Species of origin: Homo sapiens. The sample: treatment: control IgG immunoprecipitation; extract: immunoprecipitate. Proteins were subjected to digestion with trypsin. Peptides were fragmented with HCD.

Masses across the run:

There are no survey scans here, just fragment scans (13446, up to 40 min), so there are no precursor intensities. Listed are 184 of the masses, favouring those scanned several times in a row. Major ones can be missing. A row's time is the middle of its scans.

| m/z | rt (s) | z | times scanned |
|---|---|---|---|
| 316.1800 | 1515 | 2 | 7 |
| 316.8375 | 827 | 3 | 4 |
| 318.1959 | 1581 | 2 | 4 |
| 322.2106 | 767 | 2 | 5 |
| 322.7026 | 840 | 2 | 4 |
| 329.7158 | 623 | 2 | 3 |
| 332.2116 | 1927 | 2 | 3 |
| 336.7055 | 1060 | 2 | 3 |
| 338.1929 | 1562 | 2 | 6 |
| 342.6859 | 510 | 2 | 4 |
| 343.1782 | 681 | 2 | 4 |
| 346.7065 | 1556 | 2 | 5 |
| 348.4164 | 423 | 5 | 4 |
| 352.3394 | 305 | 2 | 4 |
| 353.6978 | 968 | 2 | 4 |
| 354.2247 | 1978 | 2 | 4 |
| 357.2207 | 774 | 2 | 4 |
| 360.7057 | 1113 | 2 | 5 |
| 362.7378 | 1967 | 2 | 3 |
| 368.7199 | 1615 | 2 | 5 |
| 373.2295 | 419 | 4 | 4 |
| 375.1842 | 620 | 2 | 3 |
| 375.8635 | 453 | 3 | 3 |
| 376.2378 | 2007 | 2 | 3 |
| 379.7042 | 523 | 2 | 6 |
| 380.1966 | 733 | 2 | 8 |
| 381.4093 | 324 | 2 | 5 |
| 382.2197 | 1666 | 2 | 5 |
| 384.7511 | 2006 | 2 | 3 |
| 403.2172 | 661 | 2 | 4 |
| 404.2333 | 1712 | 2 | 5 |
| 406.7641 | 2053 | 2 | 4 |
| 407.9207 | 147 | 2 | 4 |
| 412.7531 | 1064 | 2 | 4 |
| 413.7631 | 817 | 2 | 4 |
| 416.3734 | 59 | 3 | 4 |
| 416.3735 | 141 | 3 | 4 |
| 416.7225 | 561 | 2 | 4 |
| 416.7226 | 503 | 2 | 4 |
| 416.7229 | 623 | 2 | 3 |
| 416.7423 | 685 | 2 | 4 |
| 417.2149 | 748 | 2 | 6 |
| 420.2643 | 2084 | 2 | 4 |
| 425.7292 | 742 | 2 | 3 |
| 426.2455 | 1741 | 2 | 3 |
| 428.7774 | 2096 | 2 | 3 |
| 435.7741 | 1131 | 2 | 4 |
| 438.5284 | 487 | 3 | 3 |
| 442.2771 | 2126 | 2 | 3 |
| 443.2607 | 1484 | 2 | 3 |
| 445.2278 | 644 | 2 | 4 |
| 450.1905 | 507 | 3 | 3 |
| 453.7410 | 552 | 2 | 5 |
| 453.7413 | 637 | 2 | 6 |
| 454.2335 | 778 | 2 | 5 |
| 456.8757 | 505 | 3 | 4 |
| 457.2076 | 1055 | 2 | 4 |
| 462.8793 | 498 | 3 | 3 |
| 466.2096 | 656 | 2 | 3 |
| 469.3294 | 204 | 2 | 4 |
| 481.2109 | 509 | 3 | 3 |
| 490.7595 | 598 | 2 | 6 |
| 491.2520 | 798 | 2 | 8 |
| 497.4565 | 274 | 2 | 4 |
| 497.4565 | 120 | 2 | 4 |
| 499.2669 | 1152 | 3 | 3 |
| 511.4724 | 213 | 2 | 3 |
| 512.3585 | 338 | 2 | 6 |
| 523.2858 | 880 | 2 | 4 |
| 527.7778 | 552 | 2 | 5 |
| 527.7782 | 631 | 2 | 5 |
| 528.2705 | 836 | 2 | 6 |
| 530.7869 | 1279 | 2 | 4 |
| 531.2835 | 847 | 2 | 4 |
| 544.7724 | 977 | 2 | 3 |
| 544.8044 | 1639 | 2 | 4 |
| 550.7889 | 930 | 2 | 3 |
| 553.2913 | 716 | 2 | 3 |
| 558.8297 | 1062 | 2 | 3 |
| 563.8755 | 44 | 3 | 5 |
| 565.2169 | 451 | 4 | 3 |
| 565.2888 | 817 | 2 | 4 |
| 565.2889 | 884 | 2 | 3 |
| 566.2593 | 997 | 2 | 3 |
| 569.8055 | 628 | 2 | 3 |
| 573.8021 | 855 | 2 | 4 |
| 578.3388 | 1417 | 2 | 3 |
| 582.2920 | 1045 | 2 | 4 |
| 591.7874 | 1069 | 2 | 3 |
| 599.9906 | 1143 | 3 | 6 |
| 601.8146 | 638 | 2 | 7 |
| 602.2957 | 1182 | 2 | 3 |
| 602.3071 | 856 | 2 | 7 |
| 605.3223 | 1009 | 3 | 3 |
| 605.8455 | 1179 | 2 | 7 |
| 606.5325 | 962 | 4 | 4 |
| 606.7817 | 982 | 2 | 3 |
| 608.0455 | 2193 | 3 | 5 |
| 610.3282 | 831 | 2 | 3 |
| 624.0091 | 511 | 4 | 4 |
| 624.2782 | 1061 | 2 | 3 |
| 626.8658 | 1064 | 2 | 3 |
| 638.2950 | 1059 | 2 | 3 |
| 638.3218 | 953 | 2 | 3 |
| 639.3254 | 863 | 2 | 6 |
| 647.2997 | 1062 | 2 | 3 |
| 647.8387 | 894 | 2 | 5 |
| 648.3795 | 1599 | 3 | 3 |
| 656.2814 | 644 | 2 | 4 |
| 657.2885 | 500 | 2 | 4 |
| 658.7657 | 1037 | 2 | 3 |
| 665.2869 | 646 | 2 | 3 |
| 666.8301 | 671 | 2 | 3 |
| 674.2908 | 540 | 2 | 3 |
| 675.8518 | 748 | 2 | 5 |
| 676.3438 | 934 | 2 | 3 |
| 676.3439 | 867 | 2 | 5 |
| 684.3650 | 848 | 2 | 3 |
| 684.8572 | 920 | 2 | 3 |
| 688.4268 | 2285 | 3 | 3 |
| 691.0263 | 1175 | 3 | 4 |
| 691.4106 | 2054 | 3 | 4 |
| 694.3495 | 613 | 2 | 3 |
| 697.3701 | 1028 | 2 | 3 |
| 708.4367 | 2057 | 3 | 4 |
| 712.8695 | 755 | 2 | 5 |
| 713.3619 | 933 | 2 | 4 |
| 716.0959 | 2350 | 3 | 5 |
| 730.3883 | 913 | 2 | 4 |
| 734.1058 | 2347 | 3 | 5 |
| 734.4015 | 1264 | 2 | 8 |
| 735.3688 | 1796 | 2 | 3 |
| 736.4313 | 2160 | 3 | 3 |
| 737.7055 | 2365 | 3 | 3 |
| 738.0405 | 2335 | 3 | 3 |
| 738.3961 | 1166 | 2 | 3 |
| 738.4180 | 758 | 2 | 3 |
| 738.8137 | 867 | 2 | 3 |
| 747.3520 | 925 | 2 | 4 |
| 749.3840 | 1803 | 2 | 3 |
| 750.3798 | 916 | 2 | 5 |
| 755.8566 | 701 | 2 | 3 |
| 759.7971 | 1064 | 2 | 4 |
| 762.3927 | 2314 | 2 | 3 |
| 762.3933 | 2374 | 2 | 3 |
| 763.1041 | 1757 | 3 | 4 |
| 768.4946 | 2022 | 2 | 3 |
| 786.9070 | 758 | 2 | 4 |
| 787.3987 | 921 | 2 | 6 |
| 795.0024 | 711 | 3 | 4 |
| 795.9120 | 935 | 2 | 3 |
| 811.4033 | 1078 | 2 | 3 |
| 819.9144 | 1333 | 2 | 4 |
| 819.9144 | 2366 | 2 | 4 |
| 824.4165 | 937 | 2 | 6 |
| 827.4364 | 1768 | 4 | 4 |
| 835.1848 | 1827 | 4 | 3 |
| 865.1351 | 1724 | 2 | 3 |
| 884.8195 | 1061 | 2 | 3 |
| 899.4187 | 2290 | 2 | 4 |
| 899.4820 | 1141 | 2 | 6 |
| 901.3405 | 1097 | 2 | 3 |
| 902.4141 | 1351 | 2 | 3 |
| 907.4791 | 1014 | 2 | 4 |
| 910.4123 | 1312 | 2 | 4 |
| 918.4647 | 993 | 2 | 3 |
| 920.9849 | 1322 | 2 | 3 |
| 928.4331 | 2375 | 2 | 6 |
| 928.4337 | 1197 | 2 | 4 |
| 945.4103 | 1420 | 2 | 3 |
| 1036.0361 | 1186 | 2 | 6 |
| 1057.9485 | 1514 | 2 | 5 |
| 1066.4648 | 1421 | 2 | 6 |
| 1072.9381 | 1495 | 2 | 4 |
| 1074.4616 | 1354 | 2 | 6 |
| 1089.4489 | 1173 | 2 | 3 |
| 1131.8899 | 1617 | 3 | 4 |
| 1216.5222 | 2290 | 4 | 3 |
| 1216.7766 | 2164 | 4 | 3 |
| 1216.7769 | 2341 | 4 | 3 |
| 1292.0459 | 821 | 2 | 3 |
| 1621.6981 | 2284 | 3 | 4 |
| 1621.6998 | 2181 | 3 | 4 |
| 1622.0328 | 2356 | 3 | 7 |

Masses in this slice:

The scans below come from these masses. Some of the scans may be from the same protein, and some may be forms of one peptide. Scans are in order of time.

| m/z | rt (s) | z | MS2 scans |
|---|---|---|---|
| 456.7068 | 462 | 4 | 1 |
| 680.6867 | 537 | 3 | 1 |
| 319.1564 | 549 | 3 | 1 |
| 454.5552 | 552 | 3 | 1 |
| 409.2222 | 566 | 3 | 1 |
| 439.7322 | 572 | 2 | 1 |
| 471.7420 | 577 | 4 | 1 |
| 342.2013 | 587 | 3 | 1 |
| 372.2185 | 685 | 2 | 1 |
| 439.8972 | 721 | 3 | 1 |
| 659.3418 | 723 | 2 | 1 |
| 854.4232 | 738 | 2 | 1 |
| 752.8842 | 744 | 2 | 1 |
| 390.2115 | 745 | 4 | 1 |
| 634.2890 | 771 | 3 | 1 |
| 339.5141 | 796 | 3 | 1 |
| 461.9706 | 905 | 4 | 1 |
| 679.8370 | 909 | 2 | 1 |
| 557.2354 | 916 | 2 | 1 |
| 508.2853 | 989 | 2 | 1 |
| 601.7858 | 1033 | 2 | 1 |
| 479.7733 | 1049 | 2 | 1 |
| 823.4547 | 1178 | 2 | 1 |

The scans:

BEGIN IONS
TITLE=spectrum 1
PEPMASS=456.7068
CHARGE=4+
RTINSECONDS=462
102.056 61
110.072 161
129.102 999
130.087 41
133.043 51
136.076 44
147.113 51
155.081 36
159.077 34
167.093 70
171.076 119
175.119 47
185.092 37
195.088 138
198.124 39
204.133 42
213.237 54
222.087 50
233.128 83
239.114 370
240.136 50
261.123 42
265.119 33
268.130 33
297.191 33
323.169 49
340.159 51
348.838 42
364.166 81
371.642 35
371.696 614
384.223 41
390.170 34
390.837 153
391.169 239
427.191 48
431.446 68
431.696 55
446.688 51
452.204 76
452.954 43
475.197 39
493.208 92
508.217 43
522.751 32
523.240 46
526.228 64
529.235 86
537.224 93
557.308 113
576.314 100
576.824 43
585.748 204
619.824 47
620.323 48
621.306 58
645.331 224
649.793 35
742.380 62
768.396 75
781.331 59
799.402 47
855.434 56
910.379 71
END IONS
Rank 1: THTGEKPYEC(cam)KEC(cam)GK
ID confidence: 0.99
Explained peaks:
102.056: Imm-E
110.072: Imm-H
129.102: y1-H2O
130.087: y1-NH3
133.043: Imm-C(cam)
136.076: Imm-Y
147.113: y1
204.133: y2
239.114: b2
340.159: b3
364.166: y3
390.837: y9(3+)
391.169: y6(2+)
431.446: y14(4+)
431.696: y14(4+)+i
446.688: y7-H2O(2+)
452.204: prec-H2O(4+)
475.197: y4-H2O
493.208: y4
508.217: b5-H2O
526.228: b5
529.235: y13(3+)
537.224: y8(2+)
585.748: y9(2+)
621.306: y5
649.793: y10(2+)
781.331: y6
910.379: y7

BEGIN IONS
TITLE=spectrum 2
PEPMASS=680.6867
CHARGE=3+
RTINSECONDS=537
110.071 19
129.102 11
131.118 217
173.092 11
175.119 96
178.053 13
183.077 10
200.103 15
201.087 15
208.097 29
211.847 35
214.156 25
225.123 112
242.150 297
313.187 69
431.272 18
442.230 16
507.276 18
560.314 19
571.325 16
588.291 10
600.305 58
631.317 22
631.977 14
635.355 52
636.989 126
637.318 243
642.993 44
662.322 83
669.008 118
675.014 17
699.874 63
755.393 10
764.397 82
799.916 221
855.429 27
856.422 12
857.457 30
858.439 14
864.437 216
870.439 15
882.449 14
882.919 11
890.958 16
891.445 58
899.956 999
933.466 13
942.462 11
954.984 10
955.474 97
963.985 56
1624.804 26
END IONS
Rank 1: LQAEAEEQKRPAEEQKR
ID confidence: 0.99
Explained peaks:
173.092: int AE-CO
175.119: y1
183.077: int AE-H2O
200.103: int QA
201.087: int AE
214.156: a2
225.123: b2-NH3
242.150: b2
313.187: b3
431.272: y3
442.230: b4
507.276: y8(2+)
560.314: y4
571.325: y9(2+)
600.305: y15(3+)
635.355: y10(2+)
642.993: y16(3+)
675.014: prec-NH3(3+)
699.874: y11(2+)
755.393: y12-H2O(2+)
764.397: y12(2+)
799.916: y13(2+)
855.429: y14-H2O(2+)
864.437: y14(2+)
890.958: y15-H2O(2+)
891.445: y15-NH3(2+)
899.956: y15(2+)
933.466: b16(2+)
954.984: y16-H2O(2+)
955.474: y16-NH3(2+)
963.985: y16(2+)

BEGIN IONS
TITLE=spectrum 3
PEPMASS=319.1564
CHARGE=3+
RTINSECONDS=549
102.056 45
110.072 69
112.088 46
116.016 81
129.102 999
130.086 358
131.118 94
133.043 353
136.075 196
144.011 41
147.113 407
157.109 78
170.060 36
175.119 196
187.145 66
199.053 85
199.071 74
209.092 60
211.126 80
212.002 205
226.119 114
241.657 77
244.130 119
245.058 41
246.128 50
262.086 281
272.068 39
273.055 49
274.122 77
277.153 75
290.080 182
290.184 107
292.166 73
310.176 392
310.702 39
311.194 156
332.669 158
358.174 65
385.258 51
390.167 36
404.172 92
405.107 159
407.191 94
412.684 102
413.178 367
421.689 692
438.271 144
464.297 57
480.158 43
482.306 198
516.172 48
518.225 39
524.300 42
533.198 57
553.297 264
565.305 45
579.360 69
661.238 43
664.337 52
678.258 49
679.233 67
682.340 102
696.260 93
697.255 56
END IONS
Rank 1: LC(cam)EDKYK
ID confidence: 0.99
Explained peaks:
102.056: Imm-E
129.102: y1-H2O
130.086: y1-NH3
133.043: Imm-C(cam)
136.075: Imm-Y
147.113: y1
211.126: y3-NH3(2+)
244.130: int DK
246.128: a2
262.086: int C(cam)E-CO
272.068: int C(cam)E-H2O
274.122: b2
277.153: y4(2+)
290.080: int C(cam)E
292.166: y2-H2O
310.176: y2
332.669: y5-H2O(2+)
405.107: int C(cam)ED
407.191: int DKY
412.684: y6-H2O(2+)
413.178: y6-NH3(2+)
421.689: y6(2+)
438.271: y3
553.297: y4
682.340: y5

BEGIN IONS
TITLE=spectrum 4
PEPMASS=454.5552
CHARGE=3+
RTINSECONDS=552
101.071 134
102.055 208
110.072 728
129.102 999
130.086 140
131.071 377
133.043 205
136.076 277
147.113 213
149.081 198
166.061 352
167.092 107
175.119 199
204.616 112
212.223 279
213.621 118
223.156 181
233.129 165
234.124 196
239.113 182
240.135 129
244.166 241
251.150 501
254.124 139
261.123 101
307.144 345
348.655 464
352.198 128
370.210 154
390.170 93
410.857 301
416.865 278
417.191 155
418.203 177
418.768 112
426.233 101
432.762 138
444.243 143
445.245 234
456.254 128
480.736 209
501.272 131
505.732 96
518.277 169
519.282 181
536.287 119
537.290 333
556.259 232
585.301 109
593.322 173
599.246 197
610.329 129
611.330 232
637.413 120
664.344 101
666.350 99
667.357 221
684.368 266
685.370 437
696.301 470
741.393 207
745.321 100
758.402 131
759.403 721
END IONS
Rank 1: IHTGEKPYEC(cam)K
ID confidence: 0.85
Explained peaks:
102.055: Imm-E
110.072: Imm-H
129.102: y1-H2O
130.086: y1-NH3
133.043: Imm-C(cam)
136.076: Imm-Y
147.113: y1
223.156: a2
251.150: b2
307.144: y2
348.655: y5(2+)
352.198: b3
505.732: y8(2+)
556.259: y9(2+)
599.246: y4
666.350: b6
696.301: y5

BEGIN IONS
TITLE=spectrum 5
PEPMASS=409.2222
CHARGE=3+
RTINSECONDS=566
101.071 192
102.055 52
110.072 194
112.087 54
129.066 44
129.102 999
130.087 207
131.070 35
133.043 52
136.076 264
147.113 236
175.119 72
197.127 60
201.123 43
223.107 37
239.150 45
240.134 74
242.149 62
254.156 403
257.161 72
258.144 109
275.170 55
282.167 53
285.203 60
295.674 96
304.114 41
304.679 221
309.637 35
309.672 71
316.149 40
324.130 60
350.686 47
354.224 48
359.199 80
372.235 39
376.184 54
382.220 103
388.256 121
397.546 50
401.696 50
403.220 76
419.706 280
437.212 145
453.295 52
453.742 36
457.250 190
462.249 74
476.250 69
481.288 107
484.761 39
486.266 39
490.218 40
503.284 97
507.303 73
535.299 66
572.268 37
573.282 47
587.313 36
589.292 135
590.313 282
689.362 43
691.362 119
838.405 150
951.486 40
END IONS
Rank 1: RKSYTSDLQK
ID confidence: 0.99
Explained peaks:
101.071: Imm-Q
112.087: Imm-R-NH3
129.102: y1-H2O
130.087: y1-NH3
136.076: Imm-Y
147.113: y1
257.161: y2-H2O
258.144: y2-NH3
275.170: y2
285.203: b2
304.114: int TSD
309.672: b5-H2O(2+)
316.149: int SDL
354.224: b3-H2O
372.235: b3
388.256: y3
403.220: prec-H2O(3+)
419.706: b7(2+)
476.250: b8(2+)
503.284: y4
507.303: a4
535.299: b4
573.282: y5-NH3
590.313: y5
691.362: y6
838.405: b7
951.486: b8

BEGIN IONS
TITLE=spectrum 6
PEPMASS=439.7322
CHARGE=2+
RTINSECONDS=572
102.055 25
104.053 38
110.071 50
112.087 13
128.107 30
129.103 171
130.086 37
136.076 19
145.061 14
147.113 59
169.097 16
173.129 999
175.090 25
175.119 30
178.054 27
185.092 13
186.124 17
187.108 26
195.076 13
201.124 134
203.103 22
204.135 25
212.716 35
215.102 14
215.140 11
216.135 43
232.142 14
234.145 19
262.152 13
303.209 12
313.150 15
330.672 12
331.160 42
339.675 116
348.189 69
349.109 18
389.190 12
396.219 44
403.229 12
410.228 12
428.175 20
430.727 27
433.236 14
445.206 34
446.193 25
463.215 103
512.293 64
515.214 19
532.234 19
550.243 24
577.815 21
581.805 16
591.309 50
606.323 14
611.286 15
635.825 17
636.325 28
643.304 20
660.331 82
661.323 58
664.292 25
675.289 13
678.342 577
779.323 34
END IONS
Rank 1: SISKDNSK
ID confidence: 0.99
Explained peaks:
129.103: y1-H2O
130.086: y1-NH3
147.113: y1
173.129: a2
201.124: b2
216.135: y2-H2O
234.145: y2
330.672: y6-H2O(2+)
331.160: y3-NH3
339.675: y6(2+)
348.189: y3
396.219: y7(2+)
430.727: prec-H2O(2+)
445.206: y4-H2O
446.193: y4-NH3
463.215: y4
591.309: y5
660.331: y6-H2O
661.323: y6-NH3
678.342: y6

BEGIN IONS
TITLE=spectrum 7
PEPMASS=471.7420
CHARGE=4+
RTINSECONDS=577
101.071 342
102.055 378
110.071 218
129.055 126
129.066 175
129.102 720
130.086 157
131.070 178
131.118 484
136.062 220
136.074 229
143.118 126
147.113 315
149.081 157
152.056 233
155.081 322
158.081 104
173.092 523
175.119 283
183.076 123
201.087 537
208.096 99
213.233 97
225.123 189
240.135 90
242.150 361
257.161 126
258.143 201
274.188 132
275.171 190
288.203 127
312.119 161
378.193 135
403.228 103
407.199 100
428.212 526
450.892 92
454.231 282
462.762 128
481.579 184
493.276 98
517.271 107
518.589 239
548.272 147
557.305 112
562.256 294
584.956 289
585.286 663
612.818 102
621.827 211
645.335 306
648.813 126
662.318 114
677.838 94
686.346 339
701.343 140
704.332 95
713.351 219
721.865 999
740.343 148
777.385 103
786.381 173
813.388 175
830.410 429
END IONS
Relative to scan 2, this peptide measures about 156.10 Da lighter. Shared peaks include that scan's b2. Shifted by that mass, divided by the ion's charge: that scan's y3 to 275.171 (y2 here), y9(2+) to 493.276 (y8(2+) here), y10(2+) to 557.305 (y9(2+) here), y11(2+) to 621.827 (y10(2+) here), y12(2+) to 686.346 (y11(2+) here).
Rank 1: LQAEAEEQKRPAEEQK
ID confidence: 0.99
Explained peaks:
101.071: Imm-Q
102.055: Imm-E
129.102: y1-H2O
130.086: y1-NH3
147.113: y1
225.123: b2-NH3
242.150: b2
257.161: y2-H2O
258.143: y2-NH3
275.171: y2
481.579: y12(3+)
493.276: y8(2+)
548.272: y14(3+)
557.305: y9(2+)
612.818: y10-H2O(2+)
621.827: y10(2+)
677.838: y11-NH3(2+)
686.346: y11(2+)
701.343: y6
713.351: y12-NH3(2+)
721.865: y12(2+)
777.385: y13-H2O(2+)
786.381: y13(2+)
813.388: y14-NH3(2+)

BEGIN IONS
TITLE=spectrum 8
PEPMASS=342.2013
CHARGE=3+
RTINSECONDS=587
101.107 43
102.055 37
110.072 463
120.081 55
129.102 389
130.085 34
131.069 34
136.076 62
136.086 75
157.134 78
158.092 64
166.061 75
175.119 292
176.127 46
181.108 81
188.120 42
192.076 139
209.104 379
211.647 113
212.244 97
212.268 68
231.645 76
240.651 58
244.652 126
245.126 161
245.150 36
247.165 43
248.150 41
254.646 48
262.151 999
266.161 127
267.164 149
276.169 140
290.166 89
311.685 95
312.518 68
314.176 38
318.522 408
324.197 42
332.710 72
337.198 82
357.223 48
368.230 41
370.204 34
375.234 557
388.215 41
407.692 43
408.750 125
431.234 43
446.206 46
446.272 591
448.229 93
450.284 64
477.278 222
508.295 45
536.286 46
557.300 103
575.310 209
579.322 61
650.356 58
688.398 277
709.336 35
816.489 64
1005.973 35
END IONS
Rank 1: AHKLEAISR
ID confidence: 0.99
Explained peaks:
101.107: Imm-K
102.055: Imm-E
110.072: Imm-H
158.092: y1-NH3
175.119: y1
181.108: a2
188.120: y3(2+)
209.104: b2
245.126: y2-NH3
262.151: y2
266.161: int HK
290.166: b5(2+)
318.522: y8(3+)
337.198: b3
357.223: y3-H2O
375.234: y3
408.750: y7(2+)
446.272: y4
450.284: b4
477.278: y8(2+)
557.300: y5-H2O
575.310: y5
579.322: b5
650.356: b6
688.398: y6
816.489: y7

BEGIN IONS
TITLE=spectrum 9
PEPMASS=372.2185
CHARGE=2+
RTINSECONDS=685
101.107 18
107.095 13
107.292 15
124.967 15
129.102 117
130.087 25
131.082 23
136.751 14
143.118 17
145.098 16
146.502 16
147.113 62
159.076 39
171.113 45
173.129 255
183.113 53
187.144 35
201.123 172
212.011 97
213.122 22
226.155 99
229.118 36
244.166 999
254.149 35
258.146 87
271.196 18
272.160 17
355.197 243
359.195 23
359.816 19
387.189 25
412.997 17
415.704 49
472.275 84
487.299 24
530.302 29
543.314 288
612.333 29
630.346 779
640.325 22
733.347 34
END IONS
Rank 1: ISAVEPK
ID confidence: 0.99
Explained peaks:
101.107: Imm-K
129.102: y1-H2O
130.087: y1-NH3
131.082: int SA-CO
143.118: int AV-CO
147.113: y1
159.076: int SA
171.113: int AV
173.129: a2
183.113: b2-H2O
201.123: b2
226.155: y2-H2O
229.118: int VE
244.166: y2
254.149: b3-H2O
258.146: int SAV
272.160: b3
355.197: y3-H2O
387.189: int SAVE
472.275: y4
543.314: y5
612.333: y6-H2O
630.346: y6

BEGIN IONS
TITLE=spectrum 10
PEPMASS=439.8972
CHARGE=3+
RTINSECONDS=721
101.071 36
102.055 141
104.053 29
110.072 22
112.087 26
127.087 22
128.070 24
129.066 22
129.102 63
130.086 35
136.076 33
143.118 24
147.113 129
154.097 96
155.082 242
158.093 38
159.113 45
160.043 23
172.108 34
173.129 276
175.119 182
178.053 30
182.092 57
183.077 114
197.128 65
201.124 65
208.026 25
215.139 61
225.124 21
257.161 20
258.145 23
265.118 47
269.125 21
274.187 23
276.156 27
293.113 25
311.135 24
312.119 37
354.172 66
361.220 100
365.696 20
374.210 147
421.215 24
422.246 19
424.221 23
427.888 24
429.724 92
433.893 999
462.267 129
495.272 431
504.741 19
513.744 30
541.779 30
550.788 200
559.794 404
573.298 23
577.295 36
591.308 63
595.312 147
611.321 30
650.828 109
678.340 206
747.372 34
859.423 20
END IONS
Rank 1: QAEIERETSVR
ID confidence: 0.99
Explained peaks:
101.071: a1
102.055: Imm-E
112.087: Imm-R-NH3
158.093: y1-NH3
172.108: a2
175.119: y1
182.092: b2-H2O
183.077: b2-NH3
257.161: y2-NH3
274.187: y2
311.135: b3-H2O
312.119: b3-NH3
361.220: y3
365.696: y6-NH3(2+)
374.210: y6(2+)
424.221: b4-H2O
429.724: y7-H2O(2+)
433.893: prec-H2O(3+)
462.267: y4
495.272: y8(2+)
513.744: b9-H2O(2+)
550.788: y9-H2O(2+)
559.794: y9(2+)
573.298: y5-H2O
591.308: y5
595.312: y10(2+)
859.423: y7-NH3

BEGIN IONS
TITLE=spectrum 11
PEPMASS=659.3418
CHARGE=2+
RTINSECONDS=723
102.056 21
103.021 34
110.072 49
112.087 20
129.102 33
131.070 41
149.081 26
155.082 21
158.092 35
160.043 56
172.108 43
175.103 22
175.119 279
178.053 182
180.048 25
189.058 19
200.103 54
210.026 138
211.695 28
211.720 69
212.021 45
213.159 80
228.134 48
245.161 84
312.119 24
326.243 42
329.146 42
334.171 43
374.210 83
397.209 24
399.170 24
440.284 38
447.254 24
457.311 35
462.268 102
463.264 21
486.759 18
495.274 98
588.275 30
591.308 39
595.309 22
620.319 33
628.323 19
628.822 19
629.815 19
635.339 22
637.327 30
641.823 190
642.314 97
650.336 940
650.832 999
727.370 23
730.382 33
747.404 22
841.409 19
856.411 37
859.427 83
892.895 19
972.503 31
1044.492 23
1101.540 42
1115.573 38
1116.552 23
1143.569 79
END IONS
Same neutral mass as scan 10, in a different charge state and at about the same time. Shared peaks include scan 10's y1, y4, y5, y6(2+), y8(2+) and y10(2+).
Rank 1: QAEIERETSVR
ID confidence: 0.99
Explained peaks:
102.056: Imm-E
112.087: Imm-R-NH3
158.092: y1-NH3
172.108: a2
175.119: y1
200.103: b2
312.119: b3-NH3
329.146: b3
374.210: y6(2+)
462.268: y4
486.759: y8-NH3(2+)
495.274: y8(2+)
591.308: y5
595.309: y10(2+)
650.336: prec-H2O(2+)
650.832: prec-NH3(2+)
727.370: b6
730.382: y6-NH3
747.404: y6
856.411: b7
859.427: y7-NH3
972.503: y8-NH3
1044.492: b9
1101.540: y9-NH3
1115.573: a10
1143.569: b10

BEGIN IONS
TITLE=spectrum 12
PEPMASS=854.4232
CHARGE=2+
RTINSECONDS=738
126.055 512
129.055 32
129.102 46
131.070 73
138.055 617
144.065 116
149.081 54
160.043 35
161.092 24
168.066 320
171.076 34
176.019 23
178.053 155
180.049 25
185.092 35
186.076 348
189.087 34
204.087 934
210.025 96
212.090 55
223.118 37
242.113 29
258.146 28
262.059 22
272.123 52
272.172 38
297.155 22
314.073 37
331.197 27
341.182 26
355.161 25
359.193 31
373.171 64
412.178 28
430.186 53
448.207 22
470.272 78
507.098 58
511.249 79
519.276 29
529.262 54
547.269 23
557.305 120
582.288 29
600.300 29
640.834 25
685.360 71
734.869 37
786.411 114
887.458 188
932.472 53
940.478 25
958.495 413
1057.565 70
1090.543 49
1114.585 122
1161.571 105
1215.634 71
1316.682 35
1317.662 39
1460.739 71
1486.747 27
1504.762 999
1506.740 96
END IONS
Rank 1: TSTTGVATTQSPTPR with O-linked sugar of composition HexNAc1 (+203.079 Da) (unlocalised)
ID confidence: 0.90
Explained peaks:
138.055: HexNAc fragment
144.065: HexNAc fragment
161.092: a2
168.066: HexNAc-2H2O
171.076: b2-H2O
185.092: int SP
186.076: HexNAc-H2O
189.087: b2
204.087: HexNAc
258.146: int TGV
272.123: b3-H2O
272.172: y2
359.193: int TTGV
373.171: b4-H2O
448.207: b5
470.272: y4
519.276: a6
529.262: b6-H2O
547.269: b6
557.305: y5
600.300: b7-H2O
685.360: y6
786.411: y7
887.458: y8
940.478: y9-H2O
958.495: y9
1057.565: y10
1114.585: y11
1215.634: y12
1316.682: y13
1504.762: Y0

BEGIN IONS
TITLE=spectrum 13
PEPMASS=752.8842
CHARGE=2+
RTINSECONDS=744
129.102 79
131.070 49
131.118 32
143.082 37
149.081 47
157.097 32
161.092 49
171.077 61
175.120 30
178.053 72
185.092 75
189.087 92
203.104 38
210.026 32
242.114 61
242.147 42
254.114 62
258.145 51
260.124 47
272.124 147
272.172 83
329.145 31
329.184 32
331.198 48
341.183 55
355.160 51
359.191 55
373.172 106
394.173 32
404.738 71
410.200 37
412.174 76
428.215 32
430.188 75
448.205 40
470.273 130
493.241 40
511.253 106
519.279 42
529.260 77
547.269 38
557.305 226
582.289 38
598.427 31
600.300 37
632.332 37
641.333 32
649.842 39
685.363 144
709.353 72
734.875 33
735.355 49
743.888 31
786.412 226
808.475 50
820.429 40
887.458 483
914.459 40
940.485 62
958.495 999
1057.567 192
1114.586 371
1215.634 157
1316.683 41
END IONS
Rank 1: TSTTGVATTQSPTPR
ID confidence: 0.99
Explained peaks:
129.102: int GV-CO
157.097: int GV
161.092: a2
171.077: b2-H2O
175.120: y1
185.092: int SP
189.087: b2
203.104: int TT
242.114: int TTG-H2O
258.145: int TGV
260.124: int TTG
272.124: b3-H2O
272.172: y2
329.184: int TGVA
359.191: int TTGV
373.172: b4-H2O
448.205: b5
470.273: y4
519.279: a6
529.260: b6-H2O
547.269: b6
557.305: y5
600.300: b7-H2O
649.842: y13-H2O(2+)
685.363: y6
786.412: y7
887.458: y8
940.485: y9-H2O
958.495: y9
1057.567: y10
1114.586: y11
1215.634: y12
1316.683: y13

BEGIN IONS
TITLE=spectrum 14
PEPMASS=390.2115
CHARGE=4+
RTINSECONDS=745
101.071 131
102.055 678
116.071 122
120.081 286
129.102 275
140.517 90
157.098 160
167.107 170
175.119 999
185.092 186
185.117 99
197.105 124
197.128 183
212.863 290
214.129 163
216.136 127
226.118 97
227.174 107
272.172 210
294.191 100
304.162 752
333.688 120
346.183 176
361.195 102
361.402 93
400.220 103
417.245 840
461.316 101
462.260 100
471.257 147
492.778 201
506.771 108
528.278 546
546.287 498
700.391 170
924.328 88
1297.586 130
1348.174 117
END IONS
Rank 1: SKKEQVPSGAELER
ID confidence: 0.98
Explained peaks:
101.071: Imm-Q
102.055: Imm-E
157.098: int PS-CO
175.119: y1
185.092: int PS
197.128: int VP
216.136: b2
304.162: y2
400.220: y3-NH3
417.245: y3
471.257: b9(2+)
506.771: b10(2+)
528.278: y4-H2O
546.287: y4
700.391: b6

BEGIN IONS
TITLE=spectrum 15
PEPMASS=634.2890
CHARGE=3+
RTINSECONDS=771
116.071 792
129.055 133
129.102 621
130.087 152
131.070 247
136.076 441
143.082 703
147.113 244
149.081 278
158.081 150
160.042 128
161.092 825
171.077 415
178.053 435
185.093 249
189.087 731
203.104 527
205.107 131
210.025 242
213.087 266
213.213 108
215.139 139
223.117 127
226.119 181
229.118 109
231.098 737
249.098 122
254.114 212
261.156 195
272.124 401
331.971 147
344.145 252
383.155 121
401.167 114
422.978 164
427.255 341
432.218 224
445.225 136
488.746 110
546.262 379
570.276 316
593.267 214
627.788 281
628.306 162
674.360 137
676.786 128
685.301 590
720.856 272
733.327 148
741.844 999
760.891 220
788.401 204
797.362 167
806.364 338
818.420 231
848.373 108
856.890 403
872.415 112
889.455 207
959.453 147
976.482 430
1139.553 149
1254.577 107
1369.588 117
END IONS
Rank 1: STTELDDYSTNKNGNNK
ID confidence: 0.99
Explained peaks:
129.102: y1-H2O
130.087: y1-NH3
136.076: Imm-Y
147.113: y1
161.092: a2
171.077: b2-H2O
185.093: int TT-H2O
189.087: b2
203.104: int TT
213.087: int TE-H2O
229.118: int LD
231.098: int TE
261.156: y2
272.124: b3-H2O
344.145: int LDD
401.167: b4-H2O
432.218: y4
445.225: y8(2+)
488.746: y9(2+)
546.262: y5
570.276: y10(2+)
627.788: y11(2+)
674.360: y6
676.786: y12-NH3(2+)
685.301: y12(2+)
733.327: y13-NH3(2+)
741.844: y13(2+)
788.401: y7
797.362: y14-H2O(2+)
806.364: y14(2+)
848.373: y15-NH3(2+)
856.890: y15(2+)
872.415: y8-NH3
889.455: y8
959.453: y9-NH3
976.482: y9
1139.553: y10
1254.577: y11
1369.588: y12

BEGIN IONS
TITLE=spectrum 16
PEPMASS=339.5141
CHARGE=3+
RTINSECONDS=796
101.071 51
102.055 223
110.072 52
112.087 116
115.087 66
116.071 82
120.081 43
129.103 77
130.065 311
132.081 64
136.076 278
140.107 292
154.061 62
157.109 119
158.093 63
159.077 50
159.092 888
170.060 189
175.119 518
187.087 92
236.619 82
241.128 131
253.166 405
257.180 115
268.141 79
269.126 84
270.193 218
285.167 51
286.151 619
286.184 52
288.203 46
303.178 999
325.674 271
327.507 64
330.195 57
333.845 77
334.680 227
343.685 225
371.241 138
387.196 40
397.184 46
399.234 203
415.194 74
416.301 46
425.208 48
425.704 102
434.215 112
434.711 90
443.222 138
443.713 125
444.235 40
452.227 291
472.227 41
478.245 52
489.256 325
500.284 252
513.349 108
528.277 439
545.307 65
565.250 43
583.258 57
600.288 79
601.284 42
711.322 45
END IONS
Rank 1: LREEWQR
ID confidence: 0.99
Explained peaks:
101.071: Imm-Q
102.055: Imm-E
112.087: Imm-R-NH3
157.109: y1-H2O
158.093: y1-NH3
159.092: Imm-W
175.119: y1
236.619: y3-NH3(2+)
253.166: b2-NH3
270.193: b2
285.167: y2-H2O
286.151: y2-NH3
303.178: y2
371.241: a3
397.184: int REE-H2O
399.234: b3
415.194: int REE
443.222: y6-H2O(2+)
443.713: y6-NH3(2+)
452.227: y6(2+)
472.227: y3-NH3
489.256: y3
500.284: a4
528.277: b4
600.288: y4-H2O

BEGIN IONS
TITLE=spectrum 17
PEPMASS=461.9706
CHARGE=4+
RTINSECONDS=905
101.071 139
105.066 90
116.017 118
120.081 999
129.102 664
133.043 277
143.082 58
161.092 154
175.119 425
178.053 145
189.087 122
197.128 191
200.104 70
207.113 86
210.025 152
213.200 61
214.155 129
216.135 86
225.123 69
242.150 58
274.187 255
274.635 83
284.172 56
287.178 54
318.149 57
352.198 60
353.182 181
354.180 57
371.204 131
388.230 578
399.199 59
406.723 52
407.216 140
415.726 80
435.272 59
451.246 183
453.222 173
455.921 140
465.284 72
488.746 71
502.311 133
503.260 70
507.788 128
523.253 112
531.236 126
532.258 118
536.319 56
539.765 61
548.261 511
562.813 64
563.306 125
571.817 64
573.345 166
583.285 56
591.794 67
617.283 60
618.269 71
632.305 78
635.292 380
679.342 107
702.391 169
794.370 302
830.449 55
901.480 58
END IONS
Rank 1: TSKWEKTDSFSC(cam)NVR
ID confidence: 0.99
Explained peaks:
120.081: Imm-F
133.043: Imm-C(cam)
161.092: a2
175.119: y1
189.087: b2
216.135: int SK
274.187: y2
274.635: y4(2+)
318.149: y5(2+)
371.204: y3-NH3
388.230: y3
488.746: b8(2+)
503.260: b4
523.253: b9-H2O(2+)
531.236: y4-NH3
532.258: b9(2+)
548.261: y4
617.283: y5-H2O
618.269: y5-NH3
632.305: b5
635.292: y5
Looks chimeric with: QLQLAQEAAQKR/3 at m/z 461.93, with b2 242.150, y4 502.311, y5 573.345, y6 702.391, y7 830.449, y8 901.480

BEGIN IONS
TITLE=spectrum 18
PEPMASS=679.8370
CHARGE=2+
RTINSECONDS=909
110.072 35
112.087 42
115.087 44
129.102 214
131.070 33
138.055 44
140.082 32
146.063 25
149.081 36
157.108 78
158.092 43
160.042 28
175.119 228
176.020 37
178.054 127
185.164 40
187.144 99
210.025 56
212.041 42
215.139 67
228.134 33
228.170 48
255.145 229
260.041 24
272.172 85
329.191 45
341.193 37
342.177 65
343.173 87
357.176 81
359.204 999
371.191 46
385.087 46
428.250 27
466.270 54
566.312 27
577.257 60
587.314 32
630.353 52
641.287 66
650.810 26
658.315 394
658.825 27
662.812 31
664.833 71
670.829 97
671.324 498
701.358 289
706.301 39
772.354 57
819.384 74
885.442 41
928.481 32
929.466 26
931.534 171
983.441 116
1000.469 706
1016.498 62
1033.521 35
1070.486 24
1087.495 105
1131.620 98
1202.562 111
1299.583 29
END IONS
Rank 1: RGESLDNLDSPR
ID confidence: 0.99
Explained peaks:
112.087: Imm-R-NH3
157.108: y1-H2O
158.092: y1-NH3
175.119: y1
228.134: int NL
255.145: y2-NH3
272.172: y2
341.193: y3-H2O
342.177: y3-NH3
343.173: b3
359.204: y3
587.314: y5
641.287: b6-NH3
658.315: b6
670.829: prec-H2O(2+)
671.324: prec-NH3(2+)
701.358: y6
772.354: b7
885.442: b8
929.466: y8
983.441: b9-NH3
1000.469: b9
1016.498: y9
1087.495: b10
1202.562: y11

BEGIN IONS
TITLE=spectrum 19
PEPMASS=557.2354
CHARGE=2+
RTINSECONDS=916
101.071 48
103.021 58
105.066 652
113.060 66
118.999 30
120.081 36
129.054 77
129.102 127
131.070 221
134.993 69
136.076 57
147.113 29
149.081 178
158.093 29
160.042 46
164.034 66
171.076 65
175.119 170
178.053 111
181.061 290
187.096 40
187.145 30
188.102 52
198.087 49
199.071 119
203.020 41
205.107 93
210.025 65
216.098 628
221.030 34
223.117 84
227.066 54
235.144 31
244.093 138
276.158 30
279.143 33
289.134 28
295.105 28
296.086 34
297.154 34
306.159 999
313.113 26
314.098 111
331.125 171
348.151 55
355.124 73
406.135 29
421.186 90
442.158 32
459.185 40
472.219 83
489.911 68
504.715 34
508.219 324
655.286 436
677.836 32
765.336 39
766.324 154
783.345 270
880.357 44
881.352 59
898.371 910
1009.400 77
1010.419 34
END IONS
Rank 1: SQDQFSDMR
ID confidence: 0.99
Explained peaks:
101.071: Imm-Q
120.081: Imm-F
158.093: y1-NH3
175.119: y1
188.102: a2
198.087: b2-H2O
199.071: b2-NH3
216.098: b2
244.093: int QD
289.134: y2-NH3
306.159: y2
313.113: b3-H2O
314.098: b3-NH3
331.125: b3
421.186: y3
442.158: b4-NH3
459.185: b4
504.715: y8-H2O(2+)
508.219: y4
655.286: y5
765.336: y6-H2O
766.324: y6-NH3
783.345: y6
880.357: y7-H2O
881.352: y7-NH3
898.371: y7
1009.400: y8-NH3

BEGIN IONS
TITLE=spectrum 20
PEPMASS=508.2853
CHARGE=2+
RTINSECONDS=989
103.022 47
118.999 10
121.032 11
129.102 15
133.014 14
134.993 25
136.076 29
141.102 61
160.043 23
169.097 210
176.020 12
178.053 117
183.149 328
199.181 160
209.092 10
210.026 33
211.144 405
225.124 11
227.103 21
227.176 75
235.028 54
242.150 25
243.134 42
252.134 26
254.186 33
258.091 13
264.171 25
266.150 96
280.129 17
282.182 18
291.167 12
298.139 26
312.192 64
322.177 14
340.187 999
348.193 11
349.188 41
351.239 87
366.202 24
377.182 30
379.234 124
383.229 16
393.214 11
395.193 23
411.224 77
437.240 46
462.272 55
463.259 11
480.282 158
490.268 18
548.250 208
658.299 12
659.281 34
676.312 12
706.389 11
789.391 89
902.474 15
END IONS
Rank 1: IILQPC(cam)GSK
ID confidence: 0.99
Explained peaks:
129.102: y1-H2O
199.181: a2
227.176: b2
291.167: y3
395.193: y7(2+)
548.250: y5
658.299: y6-H2O
659.281: y6-NH3
676.312: y6
789.391: y7
902.474: y8

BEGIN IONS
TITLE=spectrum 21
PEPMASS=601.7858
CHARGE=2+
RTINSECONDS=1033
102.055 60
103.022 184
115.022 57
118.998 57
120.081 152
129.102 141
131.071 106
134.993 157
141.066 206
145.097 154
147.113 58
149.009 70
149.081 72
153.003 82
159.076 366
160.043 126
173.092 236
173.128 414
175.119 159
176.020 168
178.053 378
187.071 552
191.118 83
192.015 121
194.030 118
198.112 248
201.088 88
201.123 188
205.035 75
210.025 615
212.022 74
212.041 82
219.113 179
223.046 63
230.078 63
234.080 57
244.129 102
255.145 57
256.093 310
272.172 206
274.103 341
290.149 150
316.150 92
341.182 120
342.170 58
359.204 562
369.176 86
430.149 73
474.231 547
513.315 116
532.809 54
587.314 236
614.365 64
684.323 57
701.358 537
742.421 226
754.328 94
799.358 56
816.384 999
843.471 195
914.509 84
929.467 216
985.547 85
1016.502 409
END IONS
Against scan 18, the neutral mass is about 156.10 Da lighter. The peaks in common include scan 18's y1, y2, y3, y5, y6, y8 and y9. Moved by the same mass: scan 18's b3 to 187.071 (b2 here).
Rank 1: GESLDNLDSPR
ID confidence: 0.99
Explained peaks:
102.055: Imm-E
159.076: a2
173.128: int SL-CO
175.119: y1
187.071: b2
201.123: int SL
230.078: int DN
255.145: y2-NH3
256.093: b3-H2O
272.172: y2
274.103: b3
316.150: int SLD
359.204: y3
369.176: b4-H2O
474.231: y4
587.314: y5
701.358: y6
799.358: y7-NH3
816.384: y7
929.467: y8
1016.502: y9

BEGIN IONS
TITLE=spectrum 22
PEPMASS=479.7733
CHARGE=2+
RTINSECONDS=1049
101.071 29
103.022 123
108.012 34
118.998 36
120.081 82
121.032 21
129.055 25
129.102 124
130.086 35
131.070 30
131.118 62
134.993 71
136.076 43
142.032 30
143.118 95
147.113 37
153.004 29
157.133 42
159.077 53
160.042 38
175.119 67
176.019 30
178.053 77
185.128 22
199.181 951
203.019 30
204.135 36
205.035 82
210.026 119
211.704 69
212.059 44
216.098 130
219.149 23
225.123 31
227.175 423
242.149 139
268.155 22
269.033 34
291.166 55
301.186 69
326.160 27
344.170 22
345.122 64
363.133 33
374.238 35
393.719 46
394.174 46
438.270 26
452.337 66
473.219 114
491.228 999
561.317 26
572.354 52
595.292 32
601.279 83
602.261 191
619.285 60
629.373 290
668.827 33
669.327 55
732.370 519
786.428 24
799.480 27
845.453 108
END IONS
Compared with scan 20, this peptide measures about 57.02 Da lighter. The peaks in common include scan 20's b2 and y3. Moved by the same mass: that scan's y5 to 491.228, y6 to 619.285, y7 to 732.370, y8 to 845.453.
Rank 1: IILQPCGSK
ID confidence: 0.99
Explained peaks:
101.071: Imm-Q
129.102: y1-H2O
130.086: y1-NH3
147.113: y1
199.181: a2
227.175: b2
242.149: int LQ
291.166: y3
345.122: int PCGS
394.174: y4
473.219: y5-H2O
491.228: y5
601.279: y6-H2O
602.261: y6-NH3
619.285: y6
732.370: y7
845.453: y8

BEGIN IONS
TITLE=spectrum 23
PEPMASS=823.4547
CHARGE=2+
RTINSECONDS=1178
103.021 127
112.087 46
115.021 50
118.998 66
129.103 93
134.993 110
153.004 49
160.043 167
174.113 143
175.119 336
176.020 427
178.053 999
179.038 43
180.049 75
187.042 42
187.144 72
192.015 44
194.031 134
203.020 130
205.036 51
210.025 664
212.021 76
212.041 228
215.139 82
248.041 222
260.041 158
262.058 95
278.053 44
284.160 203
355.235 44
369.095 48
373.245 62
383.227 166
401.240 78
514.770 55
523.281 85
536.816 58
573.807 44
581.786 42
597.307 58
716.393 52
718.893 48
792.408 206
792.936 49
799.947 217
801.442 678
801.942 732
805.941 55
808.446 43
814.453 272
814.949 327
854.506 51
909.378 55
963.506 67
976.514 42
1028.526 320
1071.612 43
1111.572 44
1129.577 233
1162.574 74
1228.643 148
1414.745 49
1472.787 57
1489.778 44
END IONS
Rank 1: LTSVVTPRPFGSQTR
ID confidence: 0.90
Explained peaks:
112.087: Imm-R-NH3
175.119: y1
187.144: a2
215.139: b2
284.160: b3-H2O
373.245: a4
383.227: b4-H2O
401.240: b4
514.770: y9-NH3(2+)
523.281: y9(2+)
573.807: y10(2+)
716.393: y13(2+)
792.408: y7
814.453: prec-H2O(2+)
814.949: prec-NH3(2+)
854.506: b8
1028.526: y9-NH3
1129.577: y10-NH3
1228.643: y11-NH3
1414.745: y13-NH3

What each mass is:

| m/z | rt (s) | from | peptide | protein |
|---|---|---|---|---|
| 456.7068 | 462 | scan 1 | THTGEKPYEC(cam)KEC(cam)GK | ZNF121 (or a close relative) |
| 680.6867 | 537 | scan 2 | LQAEAEEQKRPAEEQKR | LMO7 |
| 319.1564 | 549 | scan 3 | LC(cam)EDKYK | CCNY |
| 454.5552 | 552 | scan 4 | IHTGEKPYEC(cam)K | - |
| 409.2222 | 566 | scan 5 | RKSYTSDLQK | LMO7 |
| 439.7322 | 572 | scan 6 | SISKDNSK | - |
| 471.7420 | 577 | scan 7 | LQAEAEEQKRPAEEQK | LMO7 |
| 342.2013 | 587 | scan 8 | AHKLEAISR | CCNY |
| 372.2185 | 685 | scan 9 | ISAVEPK | LMO7 |
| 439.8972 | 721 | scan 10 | QAEIERETSVR | LMO7 |
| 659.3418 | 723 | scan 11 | QAEIERETSVR | LMO7 |
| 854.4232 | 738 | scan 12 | TSTTGVATTQSPTPR with O-linked sugar of composition HexNAc1 (+203.079 Da); the site is not settled | LMO7 |
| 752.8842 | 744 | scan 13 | TSTTGVATTQSPTPR | LMO7 |
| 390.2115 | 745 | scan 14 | SKKEQVPSGAELER | LMO7 |
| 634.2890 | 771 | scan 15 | STTELDDYSTNKNGNNK | LMO7 |
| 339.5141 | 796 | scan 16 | LREEWQR | LMO7 |
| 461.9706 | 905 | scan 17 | TSKWEKTDSFSC(cam)NVR | - |
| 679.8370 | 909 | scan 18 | RGESLDNLDSPR | LMO7 |
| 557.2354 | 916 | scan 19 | SQDQFSDMR | LMO7 |
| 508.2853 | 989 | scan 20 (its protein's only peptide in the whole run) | IILQPC(cam)GSK | CDSN, a contaminant (rests on one peptide) |
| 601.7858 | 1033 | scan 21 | GESLDNLDSPR | LMO7 |
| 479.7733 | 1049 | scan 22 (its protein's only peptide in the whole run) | IILQPCGSK | CDSN, a contaminant (rests on one peptide) |
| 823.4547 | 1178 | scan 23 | LTSVVTPRPFGSQTR | LMO7 |

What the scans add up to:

- Scans 2, 5, 7, 9, 10, 11, 12, 13, 14, 15, 16, 18, 19, 21 and 23: 13 peptides of LIM domain only protein 7 (LMO7, Q8WWI1). These scans cover residues 299-305, 749-758, 908-922, 1034-1042, 1256-1262, 1363-1390, 1423-1439, 1454-1467, 1507-1518 and 1576-1590 of its 1683 residues.
- Scans 3 and 8: 2 peptides of Cyclin-Y (CCNY, Q8ND76). These scans cover residues 299-314 of its 341 residues.